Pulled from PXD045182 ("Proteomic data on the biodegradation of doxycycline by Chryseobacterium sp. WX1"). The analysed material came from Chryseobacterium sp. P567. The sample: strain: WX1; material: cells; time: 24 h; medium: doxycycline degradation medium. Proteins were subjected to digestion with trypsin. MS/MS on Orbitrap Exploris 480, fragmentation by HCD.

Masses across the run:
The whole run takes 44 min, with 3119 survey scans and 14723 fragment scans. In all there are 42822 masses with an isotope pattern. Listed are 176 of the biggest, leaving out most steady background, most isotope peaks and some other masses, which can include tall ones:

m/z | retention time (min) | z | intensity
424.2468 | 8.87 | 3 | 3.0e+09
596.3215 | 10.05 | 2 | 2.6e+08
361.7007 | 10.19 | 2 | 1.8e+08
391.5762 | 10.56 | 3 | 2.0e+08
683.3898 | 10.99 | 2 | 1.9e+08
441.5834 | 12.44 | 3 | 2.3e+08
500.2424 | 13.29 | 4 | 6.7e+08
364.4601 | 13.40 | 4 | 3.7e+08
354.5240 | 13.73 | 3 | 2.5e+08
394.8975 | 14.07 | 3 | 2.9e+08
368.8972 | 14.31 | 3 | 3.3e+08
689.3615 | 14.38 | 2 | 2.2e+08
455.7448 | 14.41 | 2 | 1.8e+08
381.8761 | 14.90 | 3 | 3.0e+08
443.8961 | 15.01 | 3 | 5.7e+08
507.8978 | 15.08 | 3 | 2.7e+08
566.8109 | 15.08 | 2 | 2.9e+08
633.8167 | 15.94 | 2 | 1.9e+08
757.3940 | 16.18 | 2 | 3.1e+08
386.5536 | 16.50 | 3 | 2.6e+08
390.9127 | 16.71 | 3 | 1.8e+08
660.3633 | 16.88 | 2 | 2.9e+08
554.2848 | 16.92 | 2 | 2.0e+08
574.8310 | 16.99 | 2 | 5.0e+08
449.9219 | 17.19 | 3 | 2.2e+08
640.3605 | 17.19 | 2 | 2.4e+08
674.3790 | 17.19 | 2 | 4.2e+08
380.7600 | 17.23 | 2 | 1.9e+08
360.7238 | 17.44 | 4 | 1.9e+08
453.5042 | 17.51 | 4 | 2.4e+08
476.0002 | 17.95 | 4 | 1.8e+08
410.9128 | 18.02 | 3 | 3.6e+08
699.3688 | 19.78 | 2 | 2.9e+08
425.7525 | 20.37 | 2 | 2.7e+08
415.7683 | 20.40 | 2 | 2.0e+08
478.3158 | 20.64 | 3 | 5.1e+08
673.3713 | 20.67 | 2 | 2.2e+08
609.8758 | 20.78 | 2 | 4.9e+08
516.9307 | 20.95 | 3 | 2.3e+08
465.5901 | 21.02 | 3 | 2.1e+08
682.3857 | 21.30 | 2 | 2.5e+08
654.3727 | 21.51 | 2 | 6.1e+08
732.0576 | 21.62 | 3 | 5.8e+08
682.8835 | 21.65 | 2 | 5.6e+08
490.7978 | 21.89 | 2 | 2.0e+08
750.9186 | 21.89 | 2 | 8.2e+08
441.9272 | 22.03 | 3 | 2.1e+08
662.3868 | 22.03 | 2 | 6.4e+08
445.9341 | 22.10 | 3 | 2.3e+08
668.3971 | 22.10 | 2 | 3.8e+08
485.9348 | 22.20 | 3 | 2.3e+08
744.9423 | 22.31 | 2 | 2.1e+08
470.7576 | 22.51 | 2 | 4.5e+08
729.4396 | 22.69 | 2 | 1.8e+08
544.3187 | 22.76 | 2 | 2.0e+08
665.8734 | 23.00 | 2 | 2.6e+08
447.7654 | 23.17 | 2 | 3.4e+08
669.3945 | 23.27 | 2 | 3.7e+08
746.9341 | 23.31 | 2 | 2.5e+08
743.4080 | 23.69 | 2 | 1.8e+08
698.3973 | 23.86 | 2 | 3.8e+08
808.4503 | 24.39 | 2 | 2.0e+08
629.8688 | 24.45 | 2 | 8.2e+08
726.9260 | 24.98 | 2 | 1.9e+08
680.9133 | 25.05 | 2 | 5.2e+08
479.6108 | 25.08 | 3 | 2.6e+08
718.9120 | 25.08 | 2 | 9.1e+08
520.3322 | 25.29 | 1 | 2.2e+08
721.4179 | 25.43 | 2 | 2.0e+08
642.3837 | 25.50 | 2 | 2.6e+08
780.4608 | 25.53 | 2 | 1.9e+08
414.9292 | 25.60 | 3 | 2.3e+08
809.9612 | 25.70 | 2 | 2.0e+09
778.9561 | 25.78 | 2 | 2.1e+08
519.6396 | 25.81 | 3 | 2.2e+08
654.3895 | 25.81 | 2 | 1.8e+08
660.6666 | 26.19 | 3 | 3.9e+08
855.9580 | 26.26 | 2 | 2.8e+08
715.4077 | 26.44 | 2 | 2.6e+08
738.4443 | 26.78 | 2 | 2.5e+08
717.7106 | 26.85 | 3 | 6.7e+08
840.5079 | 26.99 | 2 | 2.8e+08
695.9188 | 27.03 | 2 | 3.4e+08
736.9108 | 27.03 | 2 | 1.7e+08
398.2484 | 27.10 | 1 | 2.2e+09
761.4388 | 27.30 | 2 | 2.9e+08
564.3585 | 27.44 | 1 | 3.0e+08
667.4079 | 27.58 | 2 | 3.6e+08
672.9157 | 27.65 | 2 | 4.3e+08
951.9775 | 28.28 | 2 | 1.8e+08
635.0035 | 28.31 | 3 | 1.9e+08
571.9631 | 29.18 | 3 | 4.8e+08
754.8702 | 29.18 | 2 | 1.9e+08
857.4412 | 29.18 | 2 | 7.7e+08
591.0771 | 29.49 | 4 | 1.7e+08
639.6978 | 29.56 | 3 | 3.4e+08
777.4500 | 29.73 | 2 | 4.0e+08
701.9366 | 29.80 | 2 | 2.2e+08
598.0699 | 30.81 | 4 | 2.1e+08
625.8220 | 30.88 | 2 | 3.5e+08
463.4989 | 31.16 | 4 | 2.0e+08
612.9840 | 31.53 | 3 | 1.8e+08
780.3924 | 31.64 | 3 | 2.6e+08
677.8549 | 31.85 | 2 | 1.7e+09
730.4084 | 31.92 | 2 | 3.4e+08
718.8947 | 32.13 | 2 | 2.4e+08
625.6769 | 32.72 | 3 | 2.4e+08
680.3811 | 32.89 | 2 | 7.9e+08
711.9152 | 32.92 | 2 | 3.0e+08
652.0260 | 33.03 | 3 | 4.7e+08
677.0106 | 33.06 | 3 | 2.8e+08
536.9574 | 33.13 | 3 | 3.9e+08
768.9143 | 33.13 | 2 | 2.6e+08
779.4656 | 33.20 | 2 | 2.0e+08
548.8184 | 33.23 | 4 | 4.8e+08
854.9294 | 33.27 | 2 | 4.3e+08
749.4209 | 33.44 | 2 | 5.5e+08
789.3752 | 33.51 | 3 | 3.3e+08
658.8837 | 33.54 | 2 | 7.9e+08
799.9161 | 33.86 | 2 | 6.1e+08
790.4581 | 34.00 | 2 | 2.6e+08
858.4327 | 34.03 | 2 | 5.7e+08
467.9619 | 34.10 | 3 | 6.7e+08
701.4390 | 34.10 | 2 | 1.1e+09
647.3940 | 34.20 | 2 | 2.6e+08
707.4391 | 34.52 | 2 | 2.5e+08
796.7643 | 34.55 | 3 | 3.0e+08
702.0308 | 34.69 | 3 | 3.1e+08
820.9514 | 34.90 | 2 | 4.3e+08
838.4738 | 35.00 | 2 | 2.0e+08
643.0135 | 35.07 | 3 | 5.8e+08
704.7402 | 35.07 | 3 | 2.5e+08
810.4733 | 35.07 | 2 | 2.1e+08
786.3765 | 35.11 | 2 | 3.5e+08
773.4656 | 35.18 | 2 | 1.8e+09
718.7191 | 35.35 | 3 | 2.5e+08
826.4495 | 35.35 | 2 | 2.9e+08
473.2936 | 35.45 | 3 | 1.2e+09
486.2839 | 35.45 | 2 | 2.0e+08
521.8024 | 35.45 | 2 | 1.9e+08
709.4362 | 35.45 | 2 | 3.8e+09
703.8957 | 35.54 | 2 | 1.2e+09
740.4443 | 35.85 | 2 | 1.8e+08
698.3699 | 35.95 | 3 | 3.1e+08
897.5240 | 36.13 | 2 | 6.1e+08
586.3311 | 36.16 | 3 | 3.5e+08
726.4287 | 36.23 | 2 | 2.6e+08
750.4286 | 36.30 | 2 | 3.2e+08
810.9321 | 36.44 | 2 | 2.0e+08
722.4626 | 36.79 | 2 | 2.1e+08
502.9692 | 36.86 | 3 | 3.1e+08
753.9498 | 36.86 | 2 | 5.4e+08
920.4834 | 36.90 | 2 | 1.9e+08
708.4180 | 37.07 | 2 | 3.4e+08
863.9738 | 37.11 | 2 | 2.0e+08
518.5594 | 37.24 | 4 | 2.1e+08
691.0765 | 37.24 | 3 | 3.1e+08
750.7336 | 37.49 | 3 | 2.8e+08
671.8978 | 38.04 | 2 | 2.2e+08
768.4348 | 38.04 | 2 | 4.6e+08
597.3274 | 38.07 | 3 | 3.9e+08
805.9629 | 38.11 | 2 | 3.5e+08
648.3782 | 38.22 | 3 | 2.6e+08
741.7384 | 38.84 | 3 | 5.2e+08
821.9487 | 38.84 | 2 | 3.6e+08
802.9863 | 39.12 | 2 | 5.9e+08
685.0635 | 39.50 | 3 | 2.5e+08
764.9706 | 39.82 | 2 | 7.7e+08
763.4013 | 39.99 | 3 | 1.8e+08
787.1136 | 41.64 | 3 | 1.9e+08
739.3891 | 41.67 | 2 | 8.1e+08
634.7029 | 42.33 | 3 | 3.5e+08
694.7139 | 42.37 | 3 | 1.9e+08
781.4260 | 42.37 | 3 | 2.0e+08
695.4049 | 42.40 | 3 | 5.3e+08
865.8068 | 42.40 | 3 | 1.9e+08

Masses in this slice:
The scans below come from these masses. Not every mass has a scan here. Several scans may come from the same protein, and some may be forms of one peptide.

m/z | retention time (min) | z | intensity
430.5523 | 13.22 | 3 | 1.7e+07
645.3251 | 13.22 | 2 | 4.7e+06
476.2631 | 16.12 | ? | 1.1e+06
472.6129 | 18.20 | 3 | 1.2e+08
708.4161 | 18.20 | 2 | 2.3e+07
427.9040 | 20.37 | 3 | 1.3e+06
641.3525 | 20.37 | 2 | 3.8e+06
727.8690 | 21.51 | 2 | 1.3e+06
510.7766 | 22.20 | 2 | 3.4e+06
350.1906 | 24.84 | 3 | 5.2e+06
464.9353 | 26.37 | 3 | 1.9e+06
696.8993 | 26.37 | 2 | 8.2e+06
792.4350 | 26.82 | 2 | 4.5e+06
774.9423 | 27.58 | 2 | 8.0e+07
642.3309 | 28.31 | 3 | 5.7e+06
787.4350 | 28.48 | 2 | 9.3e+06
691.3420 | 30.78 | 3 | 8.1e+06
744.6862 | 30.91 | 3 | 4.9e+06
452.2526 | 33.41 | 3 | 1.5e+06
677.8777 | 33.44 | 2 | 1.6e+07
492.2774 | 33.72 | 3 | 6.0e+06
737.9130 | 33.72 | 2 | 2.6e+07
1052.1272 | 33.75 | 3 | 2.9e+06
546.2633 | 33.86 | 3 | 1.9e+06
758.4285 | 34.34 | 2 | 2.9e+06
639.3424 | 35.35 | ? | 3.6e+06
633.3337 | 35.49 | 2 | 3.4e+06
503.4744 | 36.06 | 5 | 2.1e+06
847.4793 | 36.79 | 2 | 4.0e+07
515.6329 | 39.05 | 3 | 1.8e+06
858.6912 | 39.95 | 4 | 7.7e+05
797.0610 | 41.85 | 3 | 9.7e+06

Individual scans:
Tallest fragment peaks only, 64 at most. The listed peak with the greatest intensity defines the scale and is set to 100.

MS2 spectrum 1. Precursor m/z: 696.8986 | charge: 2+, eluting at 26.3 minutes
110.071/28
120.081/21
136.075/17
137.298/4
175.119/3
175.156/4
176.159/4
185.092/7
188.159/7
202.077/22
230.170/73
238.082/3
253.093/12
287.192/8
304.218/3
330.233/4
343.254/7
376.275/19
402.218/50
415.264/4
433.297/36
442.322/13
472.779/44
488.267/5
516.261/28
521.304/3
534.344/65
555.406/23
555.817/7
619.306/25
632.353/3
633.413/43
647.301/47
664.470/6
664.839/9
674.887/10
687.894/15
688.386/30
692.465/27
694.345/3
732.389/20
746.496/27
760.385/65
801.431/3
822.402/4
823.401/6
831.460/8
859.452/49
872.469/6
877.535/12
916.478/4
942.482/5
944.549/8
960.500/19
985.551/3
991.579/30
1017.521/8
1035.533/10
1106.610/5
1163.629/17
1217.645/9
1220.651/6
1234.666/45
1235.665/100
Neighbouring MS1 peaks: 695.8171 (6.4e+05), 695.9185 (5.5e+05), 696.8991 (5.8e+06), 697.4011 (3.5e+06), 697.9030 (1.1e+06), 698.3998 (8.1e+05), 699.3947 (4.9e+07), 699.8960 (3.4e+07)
Sequence: (+229.16)-GDNMLVTGK(+229.16) - 0.99
Protein: Glutamine cyclotransferase (EU348_03015, A0A411DII5, Chryseobacterium indologenes)
Interpreted peaks:
mz,ion
230.170,tag ion
287.192,b1
376.275,y1
402.218,b2
433.297,y2
488.267,a3
516.261,b3
534.344,y3
619.306,a4
633.413,y4
647.301,b4
687.894,p-18(2+)
688.386,p-17(2+)
732.389,a5
746.496,y5
760.385,b5
831.460,a6
859.452,b6
877.535,y6
942.482,b7-18
960.500,b7
991.579,y7
1017.521,b8
1106.610,y8

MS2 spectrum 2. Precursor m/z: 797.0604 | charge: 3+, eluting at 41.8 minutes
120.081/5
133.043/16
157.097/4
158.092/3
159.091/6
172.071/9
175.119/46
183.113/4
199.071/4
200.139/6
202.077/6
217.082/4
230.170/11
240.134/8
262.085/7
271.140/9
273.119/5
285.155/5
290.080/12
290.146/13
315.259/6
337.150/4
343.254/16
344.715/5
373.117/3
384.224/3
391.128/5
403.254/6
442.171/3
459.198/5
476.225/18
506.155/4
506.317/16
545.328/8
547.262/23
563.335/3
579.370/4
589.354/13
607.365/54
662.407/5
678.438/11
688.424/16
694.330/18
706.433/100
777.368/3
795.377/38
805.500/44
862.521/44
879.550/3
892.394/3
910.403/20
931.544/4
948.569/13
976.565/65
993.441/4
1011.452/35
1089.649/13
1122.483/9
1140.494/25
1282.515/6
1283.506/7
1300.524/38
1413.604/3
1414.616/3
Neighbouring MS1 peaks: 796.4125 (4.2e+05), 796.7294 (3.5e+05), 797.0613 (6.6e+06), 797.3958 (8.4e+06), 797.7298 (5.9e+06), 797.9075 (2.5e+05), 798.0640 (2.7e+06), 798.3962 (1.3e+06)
Sequence: (+229.16)-IYTVVGNIC(+57.02)ETDTFAWDR - 0.99
Protein: Diaminopimelate decarboxylase (lysA, A0A411DP86, Chryseobacterium indologenes)
Interpreted peaks:
mz,ion
120.081,Imm-F
133.043,Imm-C(cam)
157.097,internal VG
158.092,y1-17
159.091,Imm-W
172.071,internal GN
175.119,y1
199.071,internal TD-18
217.082,internal TD
230.170,tag ion
262.085,internal C(+57.02)E-28
271.140,internal VGN
273.119,y2-17
285.155,internal GNI
290.080,internal C(+57.02)E
290.146,y2
315.259,a1
343.254,b1
373.117,internal C(+57.02)ET-18
384.224,internal VGNI
391.128,internal C(+57.02)ET
459.198,y3-17
476.225,y3
506.155,internal C(+57.02)ETD
506.317,b2
547.262,y4
579.370,a3
589.354,b3-18
607.365,b3
678.438,a4
688.424,b4-18
694.330,y5
706.433,b4
777.368,y6-18
795.377,y6
805.500,b5
862.521,b6
892.394,y7-18
910.403,y7
948.569,a7
976.565,b7
993.441,y8-18
1011.452,y8
1089.649,b8
1122.483,y9-18
1140.494,y9
1282.515,y10-18
1283.506,y10-17
1300.524,y10
1413.604,y11
1414.616,y11 13C

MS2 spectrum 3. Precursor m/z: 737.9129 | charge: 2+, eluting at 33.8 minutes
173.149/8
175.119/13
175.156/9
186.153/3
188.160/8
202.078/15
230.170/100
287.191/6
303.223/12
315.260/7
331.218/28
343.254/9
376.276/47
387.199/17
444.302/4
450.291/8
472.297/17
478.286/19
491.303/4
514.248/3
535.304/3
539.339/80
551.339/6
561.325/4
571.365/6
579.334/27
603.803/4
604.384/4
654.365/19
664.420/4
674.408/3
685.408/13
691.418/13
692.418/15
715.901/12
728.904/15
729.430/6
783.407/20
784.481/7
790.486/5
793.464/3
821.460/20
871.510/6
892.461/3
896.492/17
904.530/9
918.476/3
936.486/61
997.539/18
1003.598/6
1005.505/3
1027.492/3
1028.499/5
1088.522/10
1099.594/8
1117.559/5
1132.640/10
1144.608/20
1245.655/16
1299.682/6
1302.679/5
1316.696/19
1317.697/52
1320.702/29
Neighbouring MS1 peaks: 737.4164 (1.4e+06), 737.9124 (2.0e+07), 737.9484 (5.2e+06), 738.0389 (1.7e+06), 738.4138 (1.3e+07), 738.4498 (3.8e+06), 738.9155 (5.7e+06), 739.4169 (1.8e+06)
Sequence: (+229.16)-TFTLEDYK(+229.16) - 0.99
Protein: Heme oxygenase (EG352_09890, A0AAD0YVL6, Chryseobacterium indologenes)
Interpreted peaks:
mz,ion
230.170,tag ion
303.223,a1
331.218,b1
376.276,y1
450.291,a2
478.286,b2
539.339,y2
551.339,a3
561.325,b3-18
579.334,b3
654.365,y3
664.420,a4
674.408,b4-18
692.418,b4
728.904,p-18(2+)
783.407,y4
793.464,a5
821.460,b5
896.492,y5
918.476,b6-18
936.486,b6
997.539,y6
1144.608,y7

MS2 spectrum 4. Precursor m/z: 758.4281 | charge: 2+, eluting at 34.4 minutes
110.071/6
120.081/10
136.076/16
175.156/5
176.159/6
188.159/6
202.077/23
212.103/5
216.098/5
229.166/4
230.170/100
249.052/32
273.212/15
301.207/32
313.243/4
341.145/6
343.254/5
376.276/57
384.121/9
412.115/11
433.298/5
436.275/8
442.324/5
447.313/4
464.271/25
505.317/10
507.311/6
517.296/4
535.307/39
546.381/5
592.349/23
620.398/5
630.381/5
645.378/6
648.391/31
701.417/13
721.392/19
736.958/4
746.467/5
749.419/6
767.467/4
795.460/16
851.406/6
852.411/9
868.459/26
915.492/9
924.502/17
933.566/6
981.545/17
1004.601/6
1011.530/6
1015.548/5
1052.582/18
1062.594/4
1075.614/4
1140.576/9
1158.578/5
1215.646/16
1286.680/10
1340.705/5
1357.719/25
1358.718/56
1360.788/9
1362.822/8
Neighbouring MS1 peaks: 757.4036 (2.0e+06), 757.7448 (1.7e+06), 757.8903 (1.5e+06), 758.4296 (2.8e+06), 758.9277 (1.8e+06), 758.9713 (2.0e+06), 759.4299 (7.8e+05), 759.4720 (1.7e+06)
Sequence: (+229.16)-AYALFESEK(+229.16) - 0.99
Protein: Tetratricopeptide repeat protein (EU348_19200, A0A411DS80, Chryseobacterium indologenes)
Interpreted peaks:
mz,ion
120.081,Imm-F
136.076,Imm-Y
230.170,tag ion
273.212,a1
301.207,b1
376.276,y1
436.275,a2
464.271,b2
505.317,y2
507.311,a3
517.296,b3-18
535.307,b3
592.349,y3
620.398,a4
630.381,b4-18
648.391,b4
721.392,y4
749.419,p-18(2+)
767.467,a5
795.460,b5
868.459,y5
924.502,b6
981.545,y6
1011.530,b7
1052.582,y7
1140.576,b8
1215.646,y8

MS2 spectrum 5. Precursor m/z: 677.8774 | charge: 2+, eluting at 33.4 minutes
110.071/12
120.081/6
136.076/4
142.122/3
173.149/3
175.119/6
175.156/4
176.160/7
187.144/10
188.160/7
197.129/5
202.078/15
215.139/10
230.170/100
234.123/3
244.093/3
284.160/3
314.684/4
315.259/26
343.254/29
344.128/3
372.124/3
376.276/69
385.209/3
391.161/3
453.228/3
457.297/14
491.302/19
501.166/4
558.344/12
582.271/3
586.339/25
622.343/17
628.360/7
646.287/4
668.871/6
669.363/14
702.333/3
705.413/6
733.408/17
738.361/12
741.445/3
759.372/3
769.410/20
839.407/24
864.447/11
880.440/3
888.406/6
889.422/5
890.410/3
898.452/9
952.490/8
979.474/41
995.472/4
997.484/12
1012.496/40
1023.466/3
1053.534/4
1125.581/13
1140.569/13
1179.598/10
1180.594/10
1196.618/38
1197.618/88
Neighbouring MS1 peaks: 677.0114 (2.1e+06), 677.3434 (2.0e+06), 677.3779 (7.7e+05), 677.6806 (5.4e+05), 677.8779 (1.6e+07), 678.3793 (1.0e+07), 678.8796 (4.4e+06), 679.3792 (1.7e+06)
Sequence: (+229.16)-INEFMDK(+229.16) - 0.99
Protein: ABC transporter ATP-binding protein (EU348_01970, A0A411DI47, Chryseobacterium indologenes)
Interpreted peaks:
mz,ion
120.081,Imm-F
230.170,tag ion
244.093,internal NE
315.259,a1
343.254,b1
376.276,y1
385.209,y4(2+)
391.161,internal NEF
457.297,b2
491.302,y2
558.344,a3
586.339,b3
622.343,y3
668.871,p-18(2+)
669.363,p-17(2+)
705.413,a4
733.408,b4
769.410,y4
864.447,b5
880.440,y5-18
898.452,y5
979.474,b6
995.472,y6-17
1012.496,y6

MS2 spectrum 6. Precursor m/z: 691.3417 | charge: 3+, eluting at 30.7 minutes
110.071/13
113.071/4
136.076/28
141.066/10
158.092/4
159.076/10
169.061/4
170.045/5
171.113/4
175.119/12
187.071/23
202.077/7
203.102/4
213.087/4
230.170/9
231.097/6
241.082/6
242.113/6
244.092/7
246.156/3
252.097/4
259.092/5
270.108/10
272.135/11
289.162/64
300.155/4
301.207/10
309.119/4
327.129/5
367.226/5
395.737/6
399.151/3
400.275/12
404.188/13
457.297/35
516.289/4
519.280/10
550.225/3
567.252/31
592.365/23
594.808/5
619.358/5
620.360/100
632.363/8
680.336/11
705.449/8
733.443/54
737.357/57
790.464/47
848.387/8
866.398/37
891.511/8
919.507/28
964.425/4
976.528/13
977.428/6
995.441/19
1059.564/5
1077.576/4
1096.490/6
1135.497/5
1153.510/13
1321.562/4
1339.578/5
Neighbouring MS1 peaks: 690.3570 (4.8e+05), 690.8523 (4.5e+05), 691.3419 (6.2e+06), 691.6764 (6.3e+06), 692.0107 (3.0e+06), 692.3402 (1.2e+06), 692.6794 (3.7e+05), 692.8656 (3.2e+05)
Sequence: (+229.16)-AVGYLGEGTEEGLYDNR - 0.99
Protein: SDR family NAD(P)-dependent oxidoreductase (EG352_20975, A0AAD0YZP4, Chryseobacterium indologenes)
Interpreted peaks:
mz,ion
136.076,Imm-Y
141.066,internal GT-18
158.092,y1-17
159.076,internal GT
169.061,internal GE-18
171.113,internal LG
175.119,y1
187.071,internal GE
203.102,internal TE-28
213.087,internal TE-18
230.170,tag ion
231.097,internal TE
241.082,internal EE-18
244.092,internal GEG
259.092,internal EE
272.135,y2-17
289.162,y2
300.155,internal LGE
301.207,b1
400.275,b2
404.188,y3
457.297,b3
550.225,y4-17
567.252,y4
592.365,a4
620.360,b4
680.336,y5
705.449,a5
733.443,b5
737.357,y6
790.464,b6
848.387,y7-18
866.398,y7
891.511,a7
919.507,b7
976.528,b8
977.428,y8-18
995.441,y8
1059.564,b9-18
1077.576,b9
1096.490,y9
1135.497,y10-18
1153.510,y10
1321.562,y12-18
1339.578,y12

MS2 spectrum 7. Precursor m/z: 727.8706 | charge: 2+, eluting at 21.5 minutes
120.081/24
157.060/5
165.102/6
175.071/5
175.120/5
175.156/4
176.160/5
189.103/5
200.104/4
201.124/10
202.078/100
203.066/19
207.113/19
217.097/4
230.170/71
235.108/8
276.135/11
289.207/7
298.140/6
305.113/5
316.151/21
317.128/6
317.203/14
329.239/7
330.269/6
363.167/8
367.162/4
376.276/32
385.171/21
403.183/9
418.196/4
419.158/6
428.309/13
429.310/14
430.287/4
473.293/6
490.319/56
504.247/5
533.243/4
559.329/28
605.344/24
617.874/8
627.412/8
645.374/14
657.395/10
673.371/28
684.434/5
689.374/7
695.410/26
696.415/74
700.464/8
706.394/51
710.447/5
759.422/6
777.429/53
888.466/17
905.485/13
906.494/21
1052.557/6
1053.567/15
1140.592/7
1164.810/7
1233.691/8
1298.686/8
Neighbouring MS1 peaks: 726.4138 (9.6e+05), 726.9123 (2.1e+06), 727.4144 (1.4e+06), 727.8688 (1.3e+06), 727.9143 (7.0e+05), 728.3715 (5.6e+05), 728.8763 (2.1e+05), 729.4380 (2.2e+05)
Sequence: SDLSFQATDNK(+229.16) - 0.99
Protein: Tetratricopeptide repeat protein (EU348_19200, A0A411DS80, Chryseobacterium indologenes)
Interpreted peaks:
mz,ion
120.081,Imm-F
175.071,a2
203.066,b2
230.170,tag ion
298.140,b3-18
316.151,b3
363.167,internal SFQ
376.276,y1
385.171,b4-18
403.183,b4
473.293,y2-17
490.319,y2
605.344,y3
706.394,y4
759.422,y5-18
777.429,y5
888.466,y6-17
905.485,y6
1052.557,y7

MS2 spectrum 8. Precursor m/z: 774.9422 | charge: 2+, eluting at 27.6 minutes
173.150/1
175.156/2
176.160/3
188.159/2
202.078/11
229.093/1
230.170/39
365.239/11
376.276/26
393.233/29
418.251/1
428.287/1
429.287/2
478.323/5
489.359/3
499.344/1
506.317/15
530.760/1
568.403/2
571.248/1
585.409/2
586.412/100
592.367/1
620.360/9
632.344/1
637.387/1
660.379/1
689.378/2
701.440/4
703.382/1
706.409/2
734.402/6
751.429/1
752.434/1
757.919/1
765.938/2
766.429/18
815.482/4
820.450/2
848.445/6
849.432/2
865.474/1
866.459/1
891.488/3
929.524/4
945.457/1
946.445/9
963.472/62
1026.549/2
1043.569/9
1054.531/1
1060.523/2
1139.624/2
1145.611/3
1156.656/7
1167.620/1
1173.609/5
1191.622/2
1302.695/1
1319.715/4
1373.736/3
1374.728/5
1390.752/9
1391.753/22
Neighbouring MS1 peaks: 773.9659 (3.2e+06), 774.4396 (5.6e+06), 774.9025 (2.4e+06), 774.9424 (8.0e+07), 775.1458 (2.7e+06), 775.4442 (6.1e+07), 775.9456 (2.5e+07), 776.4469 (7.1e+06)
Sequence: (+229.16)-YINNNDPLK(+229.16) - 0.99
Protein: Peptide chain release factor 3 (prfC, A0A411DLG4, Chryseobacterium indologenes)
Interpreted peaks:
mz,ion
229.093,internal NN
230.170,tag ion
365.239,a1
376.276,y1
393.233,b1
478.323,a2
489.359,y2
506.317,b2
568.403,y3-18
586.412,y3
592.367,a3
620.360,b3
701.440,y4
706.409,a4
734.402,b4
765.938,p-18(2+)
766.429,p-17(2+)
815.482,y5
820.450,a5
848.445,b5
929.524,y6
945.457,b6-18
946.445,b6-17
963.472,b6
1026.549,y7-17
1043.569,y7
1060.523,b7
1139.624,y8-17
1145.611,a8
1156.656,y8
1173.609,b8

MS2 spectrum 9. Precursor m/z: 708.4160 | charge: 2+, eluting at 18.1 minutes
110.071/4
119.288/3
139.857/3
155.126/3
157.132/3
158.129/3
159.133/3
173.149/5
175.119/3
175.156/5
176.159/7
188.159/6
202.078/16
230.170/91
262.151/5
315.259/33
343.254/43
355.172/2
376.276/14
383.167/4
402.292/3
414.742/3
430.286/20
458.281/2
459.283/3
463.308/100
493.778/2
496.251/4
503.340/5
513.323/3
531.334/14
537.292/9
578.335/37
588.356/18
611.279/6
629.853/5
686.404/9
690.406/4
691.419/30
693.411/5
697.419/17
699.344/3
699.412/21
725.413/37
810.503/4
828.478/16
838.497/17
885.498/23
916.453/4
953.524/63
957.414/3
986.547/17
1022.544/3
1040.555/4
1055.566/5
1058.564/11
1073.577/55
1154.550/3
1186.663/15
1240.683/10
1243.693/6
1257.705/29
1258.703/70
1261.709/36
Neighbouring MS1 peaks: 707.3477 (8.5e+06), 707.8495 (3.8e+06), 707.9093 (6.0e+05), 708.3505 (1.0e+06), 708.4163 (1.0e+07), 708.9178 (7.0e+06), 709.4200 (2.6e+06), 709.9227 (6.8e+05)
Sequence: (+229.16)-ISTGHIDSK(+229.16) - 0.99
Protein: Diaminopimelate decarboxylase (lysA, A0A411DP86, Chryseobacterium indologenes)
Interpreted peaks:
mz,ion
110.071,Imm-H
230.170,tag ion
315.259,a1
343.254,b1
376.276,y1
383.167,internal STGH
402.292,a2
414.742,y5(2+)
430.286,b2
463.308,y2
493.778,y7(2+)
503.340,a3
513.323,b3-18
531.334,b3
537.292,y8(2+)
578.335,y3
588.356,b4
691.419,y4
697.419,a5
699.412,p-18(2+)
725.413,b5
810.503,a6
828.478,y5
838.497,b6
885.498,y6
953.524,b7
986.547,y7
1022.544,b8-18
1040.555,b8
1055.566,y8-18
1073.577,y8

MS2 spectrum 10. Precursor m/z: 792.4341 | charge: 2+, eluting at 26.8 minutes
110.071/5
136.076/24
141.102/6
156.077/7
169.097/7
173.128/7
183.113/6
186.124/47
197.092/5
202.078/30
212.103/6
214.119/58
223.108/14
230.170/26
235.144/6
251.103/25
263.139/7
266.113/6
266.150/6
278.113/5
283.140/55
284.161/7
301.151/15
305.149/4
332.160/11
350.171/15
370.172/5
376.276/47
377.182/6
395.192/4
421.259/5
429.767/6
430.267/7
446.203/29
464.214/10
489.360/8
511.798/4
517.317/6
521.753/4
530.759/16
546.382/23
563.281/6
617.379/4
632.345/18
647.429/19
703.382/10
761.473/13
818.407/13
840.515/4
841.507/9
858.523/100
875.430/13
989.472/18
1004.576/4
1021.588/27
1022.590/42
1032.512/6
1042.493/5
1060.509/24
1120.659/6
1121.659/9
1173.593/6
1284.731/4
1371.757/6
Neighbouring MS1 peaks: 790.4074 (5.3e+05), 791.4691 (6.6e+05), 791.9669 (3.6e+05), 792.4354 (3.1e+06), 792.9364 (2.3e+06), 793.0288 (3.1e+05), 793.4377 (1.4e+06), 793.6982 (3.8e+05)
Sequence: NVSYVYPNTGIK(+229.16) - 0.99
Protein: ABC transporter ATP-binding protein (EU348_01970, A0A411DI47, Chryseobacterium indologenes)
Interpreted peaks:
mz,ion
136.076,Imm-Y
186.124,a2
197.092,b2-17
212.103,internal PN
214.119,b2
223.108,internal SY-28
230.170,tag ion
235.144,internal YV-28
251.103,internal SY
263.139,internal YV
283.140,b3-18
301.151,b3
332.160,internal VSY-18
350.171,internal VSY
370.172,internal PNTG
376.276,y1
429.767,y6(2+)
430.267,y6(2+) 13C
446.203,b4-18
464.214,b4
489.360,y2
546.382,y3
563.281,b5
647.429,y4
761.473,y5
840.515,y6-18
841.507,y6-17
858.523,y6
1021.588,y7
1120.659,y8

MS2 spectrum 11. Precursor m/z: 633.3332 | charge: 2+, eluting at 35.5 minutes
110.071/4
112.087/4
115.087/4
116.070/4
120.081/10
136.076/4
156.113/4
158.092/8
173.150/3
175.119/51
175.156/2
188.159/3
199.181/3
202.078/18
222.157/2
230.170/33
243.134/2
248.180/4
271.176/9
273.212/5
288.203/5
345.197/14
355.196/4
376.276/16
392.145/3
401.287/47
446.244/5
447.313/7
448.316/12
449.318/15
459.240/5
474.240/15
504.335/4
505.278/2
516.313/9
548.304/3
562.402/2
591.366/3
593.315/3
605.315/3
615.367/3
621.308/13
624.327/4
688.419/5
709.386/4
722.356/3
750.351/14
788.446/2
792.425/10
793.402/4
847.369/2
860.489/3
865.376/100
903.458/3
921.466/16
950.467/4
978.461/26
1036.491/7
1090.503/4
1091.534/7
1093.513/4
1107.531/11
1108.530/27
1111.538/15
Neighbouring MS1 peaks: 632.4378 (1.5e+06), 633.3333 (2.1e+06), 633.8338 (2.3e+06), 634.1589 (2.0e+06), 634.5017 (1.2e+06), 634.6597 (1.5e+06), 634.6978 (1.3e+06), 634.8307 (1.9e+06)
Sequence: (+229.16)-DEFEDLLR - 0.99
Protein: Diaminopimelate decarboxylase (lysA, A0A411DP86, Chryseobacterium indologenes)
Interpreted peaks:
mz,ion
112.087,Imm-R-17
120.081,Imm-F
158.092,y1-17
175.119,y1
230.170,tag ion
271.176,y2-17
288.203,y2
345.197,b1
392.145,internal FED
401.287,y3
446.244,a2
474.240,b2
516.313,y4
593.315,a3
621.308,b3
624.327,p-18(2+)
722.356,a4
750.351,b4
792.425,y6
847.369,b5-18
865.376,b5
903.458,y7-18
921.466,y7
950.467,a6
978.461,b6

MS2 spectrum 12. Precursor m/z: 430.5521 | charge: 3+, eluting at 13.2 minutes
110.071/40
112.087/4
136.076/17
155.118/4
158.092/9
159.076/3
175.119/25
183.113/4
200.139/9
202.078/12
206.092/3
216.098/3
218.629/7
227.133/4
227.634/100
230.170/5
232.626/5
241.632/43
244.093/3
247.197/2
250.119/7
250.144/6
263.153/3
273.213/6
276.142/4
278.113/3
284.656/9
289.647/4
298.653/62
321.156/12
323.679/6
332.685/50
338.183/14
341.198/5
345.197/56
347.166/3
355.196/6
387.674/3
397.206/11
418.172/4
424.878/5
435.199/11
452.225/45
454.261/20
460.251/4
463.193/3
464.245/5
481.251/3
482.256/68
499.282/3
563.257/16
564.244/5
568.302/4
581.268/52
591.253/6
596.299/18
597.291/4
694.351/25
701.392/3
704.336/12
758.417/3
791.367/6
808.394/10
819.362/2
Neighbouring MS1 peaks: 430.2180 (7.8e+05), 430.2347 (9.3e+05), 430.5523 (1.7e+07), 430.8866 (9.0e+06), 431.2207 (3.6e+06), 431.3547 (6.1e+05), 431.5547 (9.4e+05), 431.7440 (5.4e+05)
Sequence: (+229.16)-DHNLENYR - 0.99
Protein: ABC transporter ATP-binding protein (EU348_01970, A0A411DI47, Chryseobacterium indologenes)
Interpreted peaks:
mz,ion
110.071,Imm-H
112.087,Imm-R-17
136.076,Imm-Y
158.092,y1-17
175.119,y1
216.098,internal EN-28
230.170,tag ion
232.626,b2-18(2+)
241.632,b2(2+)
244.093,internal EN
250.119,internal NY-28
278.113,internal NY
289.647,b3-18(2+)
298.653,b3(2+)
321.156,y2-17
338.183,y2
345.197,b1
355.196,b4(2+)
424.878,p-17(3+)
435.199,y3-17
452.225,y3
454.261,a2
464.245,b2-18
482.256,b2
563.257,y4-18
564.244,y4-17
568.302,a3
581.268,y4
596.299,b3
694.351,y5
791.367,y6-17
808.394,y6

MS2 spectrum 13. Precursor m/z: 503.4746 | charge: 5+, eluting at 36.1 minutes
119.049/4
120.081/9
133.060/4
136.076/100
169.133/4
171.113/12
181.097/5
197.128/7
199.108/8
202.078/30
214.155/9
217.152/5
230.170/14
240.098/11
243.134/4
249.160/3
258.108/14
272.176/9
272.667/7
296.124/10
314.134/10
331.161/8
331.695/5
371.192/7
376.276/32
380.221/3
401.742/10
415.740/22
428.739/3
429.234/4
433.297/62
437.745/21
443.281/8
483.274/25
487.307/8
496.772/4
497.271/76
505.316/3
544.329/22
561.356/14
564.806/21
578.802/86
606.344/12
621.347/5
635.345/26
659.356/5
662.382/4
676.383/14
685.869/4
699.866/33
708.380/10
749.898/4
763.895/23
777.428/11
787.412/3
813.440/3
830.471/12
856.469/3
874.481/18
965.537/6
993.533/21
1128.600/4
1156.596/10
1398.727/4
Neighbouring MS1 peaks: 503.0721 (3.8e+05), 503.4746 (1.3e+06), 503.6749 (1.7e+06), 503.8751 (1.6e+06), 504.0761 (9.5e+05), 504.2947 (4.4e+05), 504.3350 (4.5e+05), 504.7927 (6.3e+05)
Sequence: (+229.16)-RFEPAYYIEQIPTDQGK(+229.16) - 0.99
Protein: Tetratricopeptide repeat protein (EU348_19200, A0A411DS80, Chryseobacterium indologenes)
Interpreted peaks:
mz,ion
120.081,Imm-F
136.076,Imm-Y
171.113,internal PT-28
181.097,internal PT-18
199.108,internal PT
217.152,y2(2+)
230.170,tag ion
240.098,internal EQ-18
243.134,internal IE
258.108,internal EQ
272.667,y3-17(2+)
296.124,internal PTD-18
314.134,internal PTD
331.695,b3(2+)
371.192,internal IEQ
376.276,y1
380.221,b4(2+)
415.740,b5(2+)
428.739,y6-18(2+)
429.234,y6-17(2+)
433.297,y2
437.745,y6(2+)
497.271,b6(2+)
544.329,y3-17
561.356,y3
578.802,b7(2+)
635.345,b8(2+)
659.356,y4-17
662.382,b3
676.383,y4
699.866,b9(2+)
763.895,b10(2+)
777.428,y5
813.440,b5-17
830.471,b5
856.469,y6-18
874.481,y6
965.537,a6
993.533,b6
1128.600,a7
1156.596,b7
1398.727,b9

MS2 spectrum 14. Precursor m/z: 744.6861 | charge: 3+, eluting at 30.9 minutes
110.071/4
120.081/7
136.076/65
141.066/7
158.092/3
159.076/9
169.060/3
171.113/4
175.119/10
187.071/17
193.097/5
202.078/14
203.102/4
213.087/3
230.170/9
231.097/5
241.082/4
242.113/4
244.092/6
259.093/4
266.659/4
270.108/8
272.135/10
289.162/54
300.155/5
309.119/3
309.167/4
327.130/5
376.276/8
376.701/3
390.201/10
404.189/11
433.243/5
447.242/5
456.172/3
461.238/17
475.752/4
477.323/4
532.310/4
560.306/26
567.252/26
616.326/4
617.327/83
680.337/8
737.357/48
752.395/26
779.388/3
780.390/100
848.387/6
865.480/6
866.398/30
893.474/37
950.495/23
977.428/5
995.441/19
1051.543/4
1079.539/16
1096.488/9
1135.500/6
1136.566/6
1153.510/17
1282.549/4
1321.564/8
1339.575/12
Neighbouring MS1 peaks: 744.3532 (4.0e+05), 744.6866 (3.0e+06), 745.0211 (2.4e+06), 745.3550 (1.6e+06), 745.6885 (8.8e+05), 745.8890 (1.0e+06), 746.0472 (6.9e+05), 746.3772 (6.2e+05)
Compared with scan 6, this peptide measures about 160.03 Da heavier. The peaks in common include scan 6's y4, y5, y6, y7, y8, y9, y10 and y12. Shifted by that mass: that scan's b1 to 461.238 (b2 here), b2 to 560.306 (b3 here), b3 to 617.327 (b4 here), b4 to 780.390 (b5 here), b5 to 893.474 (b6 here).
Sequence: (+229.16)-C(+57.02)AVGYLGEGTEEGLYDNR - 0.99
Protein: SDR family NAD(P)-dependent oxidoreductase (EG352_20975, A0AAD0YZP4, Chryseobacterium indologenes)
Interpreted peaks:
mz,ion
136.076,Imm-Y
141.066,internal GT-18
158.092,y1-17
159.076,internal GT
169.060,internal GE-18
171.113,internal AV
175.119,y1
187.071,internal GE
203.102,internal TE-28
213.087,internal TE-18
230.170,tag ion
231.097,internal TE
241.082,internal EE-18
244.092,internal GEG
259.093,internal EE
272.135,y2-17
289.162,y2
300.155,internal LGE
390.201,b1
404.189,y3
433.243,a2
461.238,b2
532.310,a3
560.306,b3
567.252,y4
617.327,b4
680.337,y5
737.357,y6
752.395,a5
780.390,b5
848.387,y7-18
865.480,a6
866.398,y7
893.474,b6
950.495,b7
977.428,y8-18
995.441,y8
1051.543,a8
1079.539,b8
1096.488,y9
1135.500,y10-18
1136.566,b9
1153.510,y10
1282.549,y11
1321.564,y12-18
1339.575,y12

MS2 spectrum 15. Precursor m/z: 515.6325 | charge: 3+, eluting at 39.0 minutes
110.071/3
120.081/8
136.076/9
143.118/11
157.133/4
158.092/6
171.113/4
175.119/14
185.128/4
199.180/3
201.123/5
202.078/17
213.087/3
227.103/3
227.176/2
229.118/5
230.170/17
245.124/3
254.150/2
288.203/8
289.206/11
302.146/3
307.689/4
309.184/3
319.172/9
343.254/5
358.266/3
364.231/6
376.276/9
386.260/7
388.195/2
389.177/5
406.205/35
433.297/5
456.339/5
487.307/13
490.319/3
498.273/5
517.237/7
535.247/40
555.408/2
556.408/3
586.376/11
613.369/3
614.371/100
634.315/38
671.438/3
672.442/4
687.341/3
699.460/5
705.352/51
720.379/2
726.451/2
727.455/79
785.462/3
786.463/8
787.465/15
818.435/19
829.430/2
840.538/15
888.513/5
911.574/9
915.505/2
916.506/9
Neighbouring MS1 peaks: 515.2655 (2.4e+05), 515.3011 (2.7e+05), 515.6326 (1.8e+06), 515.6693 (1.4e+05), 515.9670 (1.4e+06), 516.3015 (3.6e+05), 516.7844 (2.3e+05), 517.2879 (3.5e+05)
Sequence: (+229.16)-GVEVLLAVESGSR - 0.99
Protein: Nucleotidyltransferase domain-containing protein (EG352_21500, A0AAD1DWR8, Chryseobacterium indologenes)
Interpreted peaks:
mz,ion
143.118,internal AV-28
157.133,internal LA-28
158.092,y1-17
171.113,internal AV
175.119,y1
185.128,internal LA
199.180,internal LL-28
201.123,internal VE-28
227.176,internal LL
229.118,internal VE
230.170,tag ion
245.124,y2-17
302.146,y3-17
319.172,y3
358.266,a2
386.260,b2
388.195,y4-18
389.177,y4-17
406.205,y4
487.307,a3
517.237,y5-18
535.247,y5
586.376,a4
614.371,b4
634.315,y6
687.341,y7-18
699.460,a5
705.352,y7
727.455,b5
818.435,y8
840.538,b6
911.574,b7

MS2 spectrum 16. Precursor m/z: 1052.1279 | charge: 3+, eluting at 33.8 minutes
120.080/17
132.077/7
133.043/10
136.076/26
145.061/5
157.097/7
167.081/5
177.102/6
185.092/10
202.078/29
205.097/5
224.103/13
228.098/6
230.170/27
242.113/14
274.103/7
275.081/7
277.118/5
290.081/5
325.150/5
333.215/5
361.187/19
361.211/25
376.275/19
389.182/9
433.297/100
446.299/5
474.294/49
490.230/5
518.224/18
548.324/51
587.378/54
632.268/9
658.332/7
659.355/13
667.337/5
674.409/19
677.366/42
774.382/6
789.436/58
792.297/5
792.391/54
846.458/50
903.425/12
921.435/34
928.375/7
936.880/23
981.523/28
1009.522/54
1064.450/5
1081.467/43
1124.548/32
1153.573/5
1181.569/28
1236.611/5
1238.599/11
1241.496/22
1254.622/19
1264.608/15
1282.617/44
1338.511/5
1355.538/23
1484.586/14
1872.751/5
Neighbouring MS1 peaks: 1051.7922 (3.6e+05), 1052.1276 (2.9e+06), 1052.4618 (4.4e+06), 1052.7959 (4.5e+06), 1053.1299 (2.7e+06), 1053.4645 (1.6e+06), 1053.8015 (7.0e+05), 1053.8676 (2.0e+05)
Sequence: (+229.16)-MIISDGYN(+0.98)GTPSGFENC(+57.02)C(+57.02)EDEDGK(+229.16) - 0.99
Protein: dCMP deaminase family protein (EU348_13075, A0A411DNW6, Chryseobacterium indologenes)
Interpreted peaks:
mz,ion
120.080,Imm-F
133.043,Imm-C(cam)
136.076,Imm-Y
145.061,internal SG
157.097,internal PS-28
167.081,internal PS-18
177.102,internal GF-28
185.092,internal PS
205.097,internal GF
224.103,internal PSG-18
230.170,tag ion
242.113,internal PSG
274.103,internal N(+0.98)GT
275.081,internal NC(+57.02)
277.118,internal FE
290.081,internal C(+57.02)E
333.215,a1
361.211,b1
376.275,y1
389.182,internal PSGF
433.297,y2
446.299,a2
474.294,b2
518.224,internal PSGFE
548.324,y3
587.378,b3
632.268,internal PSGFEN
659.355,y4-18
674.409,b4
677.366,y4
774.382,y5-18
789.436,b5
792.391,y5
846.458,b6
903.425,y6-18
921.435,y6
928.375,y14-17(2+)
936.880,y14(2+)
981.523,a7
1009.522,b7
1081.467,y7
1124.548,b8
1153.573,a9
1181.569,b9
1241.496,y8
1254.622,a10
1264.608,b10-18
1282.617,b10
1338.511,y9-17
1355.538,y9
1484.586,y10
1872.751,y14

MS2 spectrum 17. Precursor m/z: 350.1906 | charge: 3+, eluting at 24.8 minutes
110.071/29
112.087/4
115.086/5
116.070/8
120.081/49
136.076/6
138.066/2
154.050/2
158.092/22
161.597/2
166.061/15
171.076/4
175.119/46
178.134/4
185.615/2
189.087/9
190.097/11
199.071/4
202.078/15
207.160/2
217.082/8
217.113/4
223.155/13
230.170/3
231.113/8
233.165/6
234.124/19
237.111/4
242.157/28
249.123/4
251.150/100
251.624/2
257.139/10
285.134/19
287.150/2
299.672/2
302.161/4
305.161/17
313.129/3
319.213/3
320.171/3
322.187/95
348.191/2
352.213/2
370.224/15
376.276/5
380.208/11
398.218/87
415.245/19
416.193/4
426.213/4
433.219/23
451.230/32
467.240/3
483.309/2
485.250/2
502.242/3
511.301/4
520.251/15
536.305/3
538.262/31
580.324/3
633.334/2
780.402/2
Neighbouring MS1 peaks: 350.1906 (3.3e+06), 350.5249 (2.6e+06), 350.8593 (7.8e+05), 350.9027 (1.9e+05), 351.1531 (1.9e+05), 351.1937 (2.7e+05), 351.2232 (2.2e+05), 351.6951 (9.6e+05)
Sequence: LHFISEFR - 0.99
Protein: Peptide chain release factor 3 (prfC, A0A411DLG4, Chryseobacterium indologenes)
Interpreted peaks:
mz,ion
110.071,Imm-H
112.087,Imm-R-17
120.081,Imm-F
158.092,y1-17
161.597,y2(2+)
175.119,y1
189.087,internal SE-28
199.071,internal SE-18
217.082,internal SE
217.113,y3-18(2+)
223.155,a2
251.150,b2
257.139,internal HF-28
285.134,internal HF
299.672,b5(2+)
305.161,y2-17
322.187,y2
348.191,internal FIS
370.224,a3
380.208,b3-18
398.218,b3
433.219,y3-18
451.230,y3
483.309,a4
485.250,internal HFIS
511.301,b4
520.251,y4-18
538.262,y4
580.324,b5-18
633.334,y5-18
780.402,y6-18

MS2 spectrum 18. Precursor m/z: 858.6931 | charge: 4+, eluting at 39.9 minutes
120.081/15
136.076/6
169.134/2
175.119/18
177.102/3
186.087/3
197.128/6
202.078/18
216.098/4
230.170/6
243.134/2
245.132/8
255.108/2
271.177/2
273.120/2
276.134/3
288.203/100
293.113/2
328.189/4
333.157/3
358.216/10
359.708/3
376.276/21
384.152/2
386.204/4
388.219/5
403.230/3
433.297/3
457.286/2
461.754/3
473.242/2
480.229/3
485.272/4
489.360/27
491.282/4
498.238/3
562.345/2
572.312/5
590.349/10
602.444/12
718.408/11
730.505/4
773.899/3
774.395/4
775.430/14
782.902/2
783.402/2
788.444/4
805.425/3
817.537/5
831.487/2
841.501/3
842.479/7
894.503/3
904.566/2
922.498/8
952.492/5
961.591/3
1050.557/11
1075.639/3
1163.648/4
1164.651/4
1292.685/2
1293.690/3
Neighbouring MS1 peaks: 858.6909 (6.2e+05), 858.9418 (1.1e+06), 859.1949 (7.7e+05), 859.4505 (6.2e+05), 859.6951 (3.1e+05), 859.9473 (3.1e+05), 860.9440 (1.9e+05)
Sequence: (+229.16)-NFVQGFQIEGNTIYESDGQNGSSQILK(+229.16) - 0.99
Protein: Glutamine cyclotransferase (EU348_03015, A0A411DII5, Chryseobacterium indologenes)
Interpreted peaks:
mz,ion
120.081,Imm-F
136.076,Imm-Y
230.170,tag ion
255.108,internal GNT-18
273.120,internal GNT
333.157,internal QGF
376.276,y1
386.204,internal GNTI
489.360,y2
491.282,b2
590.349,b3
602.444,y3
718.408,b4
730.505,y4
775.430,b5
817.537,y5
894.503,a6
904.566,y6
922.498,b6
961.591,y7
1050.557,b7
1075.639,y8
1163.648,b8
1164.651,b8 13C
1292.685,b9
1293.690,b9 13C

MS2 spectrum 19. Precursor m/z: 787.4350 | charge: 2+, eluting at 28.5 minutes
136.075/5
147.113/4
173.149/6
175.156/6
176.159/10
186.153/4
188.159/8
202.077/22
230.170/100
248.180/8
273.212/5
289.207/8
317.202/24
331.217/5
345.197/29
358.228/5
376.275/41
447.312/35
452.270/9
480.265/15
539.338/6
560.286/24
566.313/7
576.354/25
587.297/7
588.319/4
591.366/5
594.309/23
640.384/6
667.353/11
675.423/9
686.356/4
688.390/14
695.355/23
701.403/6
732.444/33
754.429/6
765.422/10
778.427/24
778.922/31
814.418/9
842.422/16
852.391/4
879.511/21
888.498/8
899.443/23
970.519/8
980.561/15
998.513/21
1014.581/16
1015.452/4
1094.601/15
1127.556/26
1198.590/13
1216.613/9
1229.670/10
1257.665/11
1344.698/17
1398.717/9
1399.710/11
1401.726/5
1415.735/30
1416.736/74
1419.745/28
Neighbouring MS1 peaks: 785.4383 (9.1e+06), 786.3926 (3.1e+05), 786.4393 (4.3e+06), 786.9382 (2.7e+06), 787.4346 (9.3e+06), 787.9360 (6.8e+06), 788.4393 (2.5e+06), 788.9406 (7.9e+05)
Sequence: (+229.16)-QSN(+0.98)FIYGSAK(+229.16) - 0.98
Protein: SDR family NAD(P)-dependent oxidoreductase (EG352_20975, A0AAD0YZP4, Chryseobacterium indologenes)
Interpreted peaks:
mz,ion
136.075,Imm-Y
230.170,tag ion
358.228,b1
376.275,y1
447.312,y2
560.286,b3
591.366,y4
754.429,y5
778.427,p-18(2+)
778.922,p-17(2+)
1014.581,y7
1127.556,b8
1198.590,b9

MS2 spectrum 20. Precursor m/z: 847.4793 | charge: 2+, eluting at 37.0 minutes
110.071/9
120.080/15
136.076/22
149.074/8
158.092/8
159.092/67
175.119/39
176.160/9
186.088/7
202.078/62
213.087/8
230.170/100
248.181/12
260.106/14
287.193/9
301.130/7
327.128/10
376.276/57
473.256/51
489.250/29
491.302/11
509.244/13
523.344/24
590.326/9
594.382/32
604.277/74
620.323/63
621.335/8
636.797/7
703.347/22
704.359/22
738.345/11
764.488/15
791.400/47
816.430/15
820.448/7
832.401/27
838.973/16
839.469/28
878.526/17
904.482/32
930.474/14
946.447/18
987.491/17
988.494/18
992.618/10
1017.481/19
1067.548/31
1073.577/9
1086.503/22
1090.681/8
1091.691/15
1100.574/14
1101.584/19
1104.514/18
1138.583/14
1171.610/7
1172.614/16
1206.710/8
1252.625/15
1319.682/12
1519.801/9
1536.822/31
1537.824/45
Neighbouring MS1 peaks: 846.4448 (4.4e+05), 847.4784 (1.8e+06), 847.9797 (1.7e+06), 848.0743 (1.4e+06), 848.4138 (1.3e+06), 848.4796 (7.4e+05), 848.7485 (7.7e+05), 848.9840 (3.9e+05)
Sequence: (+229.16)-GSDDVLNGIAFK(+229.16) - 0.99
Protein: Glutamine cyclotransferase (EU348_03015, A0A411DII5, Chryseobacterium indologenes)
Interpreted peaks:
mz,ion
120.080,Imm-F
230.170,tag ion
287.193,b1
376.276,y1
489.250,b3
523.344,y2
594.382,y3
604.277,b4
703.347,b5
764.488,y5
816.430,b6
838.973,p-17(2+)
839.469,p-17(2+) 13C
878.526,y6
930.474,b7
987.491,b8
988.494,b8 13C
1090.681,y8
1100.574,b9
1101.584,b9 13C
1171.610,b10

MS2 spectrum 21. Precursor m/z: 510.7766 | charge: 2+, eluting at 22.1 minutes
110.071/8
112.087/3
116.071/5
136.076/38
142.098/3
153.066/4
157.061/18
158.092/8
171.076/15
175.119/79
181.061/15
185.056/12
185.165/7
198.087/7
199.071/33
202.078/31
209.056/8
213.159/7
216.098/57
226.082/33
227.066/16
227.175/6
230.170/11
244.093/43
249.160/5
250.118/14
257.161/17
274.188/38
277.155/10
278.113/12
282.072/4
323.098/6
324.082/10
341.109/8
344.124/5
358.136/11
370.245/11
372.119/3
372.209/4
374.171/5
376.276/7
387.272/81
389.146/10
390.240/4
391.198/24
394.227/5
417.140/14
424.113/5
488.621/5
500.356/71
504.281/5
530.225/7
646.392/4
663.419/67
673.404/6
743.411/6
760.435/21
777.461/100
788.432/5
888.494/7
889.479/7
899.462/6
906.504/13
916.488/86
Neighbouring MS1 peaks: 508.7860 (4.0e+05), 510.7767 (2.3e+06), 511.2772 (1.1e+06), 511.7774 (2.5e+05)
Sequence: NENYLLVR - 0.99
Protein: Peptide chain release factor 3 (prfC, A0A411DLG4, Chryseobacterium indologenes)
Interpreted peaks:
mz,ion
112.087,Imm-R-17
136.076,Imm-Y
158.092,y1-17
175.119,y1
185.165,internal LV-28
213.159,internal LV
216.098,a2
226.082,b2-18
227.066,b2-17
227.175,internal LL
244.093,b2
249.160,internal YL-28
250.118,internal NY-28
257.161,y2-17
274.188,y2
277.155,internal YL
278.113,internal NY
341.109,b3-17
358.136,b3
370.245,y3-17
387.272,y3
390.240,internal YLL
391.198,internal NYL
500.356,y4
504.281,internal NYLL
646.392,y5-17
663.419,y5
760.435,y6-17
777.461,y6
888.494,y7-18
889.479,y7-17
906.504,y7

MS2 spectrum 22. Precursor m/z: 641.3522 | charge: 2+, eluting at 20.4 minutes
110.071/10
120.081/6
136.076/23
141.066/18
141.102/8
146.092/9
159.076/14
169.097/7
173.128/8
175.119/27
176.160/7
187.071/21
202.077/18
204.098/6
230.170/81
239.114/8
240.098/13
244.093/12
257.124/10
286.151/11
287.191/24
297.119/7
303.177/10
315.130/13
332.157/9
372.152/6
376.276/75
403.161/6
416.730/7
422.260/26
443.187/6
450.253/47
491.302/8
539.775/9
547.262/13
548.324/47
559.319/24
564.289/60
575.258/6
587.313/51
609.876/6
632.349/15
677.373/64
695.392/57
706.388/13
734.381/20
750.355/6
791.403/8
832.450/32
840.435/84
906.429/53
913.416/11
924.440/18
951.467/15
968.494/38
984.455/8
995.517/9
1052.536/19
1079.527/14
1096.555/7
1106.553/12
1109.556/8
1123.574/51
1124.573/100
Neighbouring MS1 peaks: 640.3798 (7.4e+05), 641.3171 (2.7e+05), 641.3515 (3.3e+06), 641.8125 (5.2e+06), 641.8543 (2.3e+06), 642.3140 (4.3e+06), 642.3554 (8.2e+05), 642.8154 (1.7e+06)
Sequence: (+229.16)-GYHFGDK(+229.16) - 0.99
Protein: Glutamine cyclotransferase (EU348_03015, A0A411DII5, Chryseobacterium indologenes)
Interpreted peaks:
mz,ion
110.071,Imm-H
120.081,Imm-F
136.076,Imm-Y
230.170,tag ion
287.191,b1
376.276,y1
416.730,y5(2+)
422.260,a2
450.253,b2
491.302,y2
548.324,y3
559.319,a3
587.313,b3
632.349,p-18(2+)
695.392,y4
706.388,a4
734.381,b4
791.403,b5
832.450,y5
906.429,b6
995.517,y6

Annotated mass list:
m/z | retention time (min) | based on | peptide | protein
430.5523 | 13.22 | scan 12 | (+229.16)-DHNLENYR | ABC transporter ATP-binding protein (A0A411DI47)
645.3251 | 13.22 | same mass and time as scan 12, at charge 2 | (+229.16)-DHNLENYR | ABC transporter ATP-binding protein (A0A411DI47)
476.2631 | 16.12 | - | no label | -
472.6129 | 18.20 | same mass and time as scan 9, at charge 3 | (+229.16)-ISTGHIDSK(+229.16) | lysA
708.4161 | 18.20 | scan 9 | (+229.16)-ISTGHIDSK(+229.16) | lysA
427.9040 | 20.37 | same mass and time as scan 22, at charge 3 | (+229.16)-GYHFGDK(+229.16) | Glutamine cyclotransferase (A0A411DII5)
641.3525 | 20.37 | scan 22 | (+229.16)-GYHFGDK(+229.16) | Glutamine cyclotransferase (A0A411DII5)
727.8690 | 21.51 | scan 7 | SDLSFQATDNK(+229.16) | Tetratricopeptide repeat protein (A0A411DS80)
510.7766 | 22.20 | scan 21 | NENYLLVR | prfC
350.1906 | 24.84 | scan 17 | LHFISEFR | prfC
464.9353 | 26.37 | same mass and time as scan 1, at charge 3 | (+229.16)-GDNMLVTGK(+229.16) | Glutamine cyclotransferase (A0A411DII5)
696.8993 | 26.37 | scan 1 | (+229.16)-GDNMLVTGK(+229.16) | Glutamine cyclotransferase (A0A411DII5)
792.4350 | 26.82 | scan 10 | NVSYVYPNTGIK(+229.16) | ABC transporter ATP-binding protein (A0A411DI47)
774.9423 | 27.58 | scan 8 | (+229.16)-YINNNDPLK(+229.16) | prfC
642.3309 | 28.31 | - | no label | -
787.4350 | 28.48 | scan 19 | (+229.16)-QSN(+0.98)FIYGSAK(+229.16) | SDR family NAD(P)-dependent oxidoreductase (A0AAD0YZP4)
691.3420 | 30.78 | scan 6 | (+229.16)-AVGYLGEGTEEGLYDNR | SDR family NAD(P)-dependent oxidoreductase (A0AAD0YZP4)
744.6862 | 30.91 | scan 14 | (+229.16)-C(+57.02)AVGYLGEGTEEGLYDNR | SDR family NAD(P)-dependent oxidoreductase (A0AAD0YZP4)
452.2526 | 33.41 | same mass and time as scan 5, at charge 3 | (+229.16)-INEFMDK(+229.16) | ABC transporter ATP-binding protein (A0A411DI47)
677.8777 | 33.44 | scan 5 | (+229.16)-INEFMDK(+229.16) | ABC transporter ATP-binding protein (A0A411DI47)
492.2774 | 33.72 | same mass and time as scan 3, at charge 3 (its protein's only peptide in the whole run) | (+229.16)-TFTLEDYK(+229.16) | Heme oxygenase (A0AAD0YVL6) (rests on one peptide)
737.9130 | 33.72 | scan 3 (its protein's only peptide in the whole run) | (+229.16)-TFTLEDYK(+229.16) | Heme oxygenase (A0AAD0YVL6) (rests on one peptide)
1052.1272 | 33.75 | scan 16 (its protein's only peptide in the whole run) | (+229.16)-MIISDGYN(+0.98)GTPSGFENC(+57.02)C(+57.02)EDEDGK(+229.16) | dCMP deaminase family protein (A0A411DNW6) (rests on one peptide)
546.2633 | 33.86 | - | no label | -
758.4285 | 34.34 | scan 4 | (+229.16)-AYALFESEK(+229.16) | Tetratricopeptide repeat protein (A0A411DS80)
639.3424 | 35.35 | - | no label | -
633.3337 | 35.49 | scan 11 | (+229.16)-DEFEDLLR | lysA
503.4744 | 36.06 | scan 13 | (+229.16)-RFEPAYYIEQIPTDQGK(+229.16) | Tetratricopeptide repeat protein (A0A411DS80)
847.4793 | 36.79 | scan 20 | (+229.16)-GSDDVLNGIAFK(+229.16) | Glutamine cyclotransferase (A0A411DII5)
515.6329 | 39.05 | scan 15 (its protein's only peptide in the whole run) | (+229.16)-GVEVLLAVESGSR | Nucleotidyltransferase domain-containing protein (A0AAD1DWR8) (rests on one peptide)
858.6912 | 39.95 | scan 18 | (+229.16)-NFVQGFQIEGNTIYESDGQNGSSQILK(+229.16) | Glutamine cyclotransferase (A0A411DII5)
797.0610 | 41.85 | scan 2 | (+229.16)-IYTVVGNIC(+57.02)ETDTFAWDR | lysA

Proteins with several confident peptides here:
- Scans 1, 18, 20 and 22: 4 peptides of Glutamine cyclotransferase (EU348_03015, A0A411DII5, Chryseobacterium indologenes). These scans cover residues 39-45, 128-154 and 309-329 of its 340 residues.
- Scans 2, 9 and 11: 3 peptides of Diaminopimelate decarboxylase (lysA, A0A411DP86, Chryseobacterium indologenes). These scans cover residues 146-154, 320-337 and 387-394 of its 401 residues.
- Scans 4, 7 and 13: 3 peptides of Tetratricopeptide repeat protein (EU348_19200, A0A411DS80, Chryseobacterium indologenes). These scans cover residues 574-590, 697-705 and 775-785 of its 850 residues.
- Scans 5, 10 and 12: 3 peptides of ABC transporter ATP-binding protein (EU348_01970, A0A411DI47, Chryseobacterium indologenes). These scans cover residues 312-318, 340-351 and 403-410 of its 553 residues.
- Scans 6, 14 and 19: 3 peptides of SDR family NAD(P)-dependent oxidoreductase (EG352_20975, A0AAD0YZP4, Chryseobacterium indologenes). These scans cover residues 79-96 and 141-150 of its 241 residues.
- Scans 8, 17 and 21: 3 peptides of Peptide chain release factor 3 (prfC, A0A411DLG4, Chryseobacterium indologenes). These scans cover residues 326-333, 398-406 and 522-529 of its 531 residues.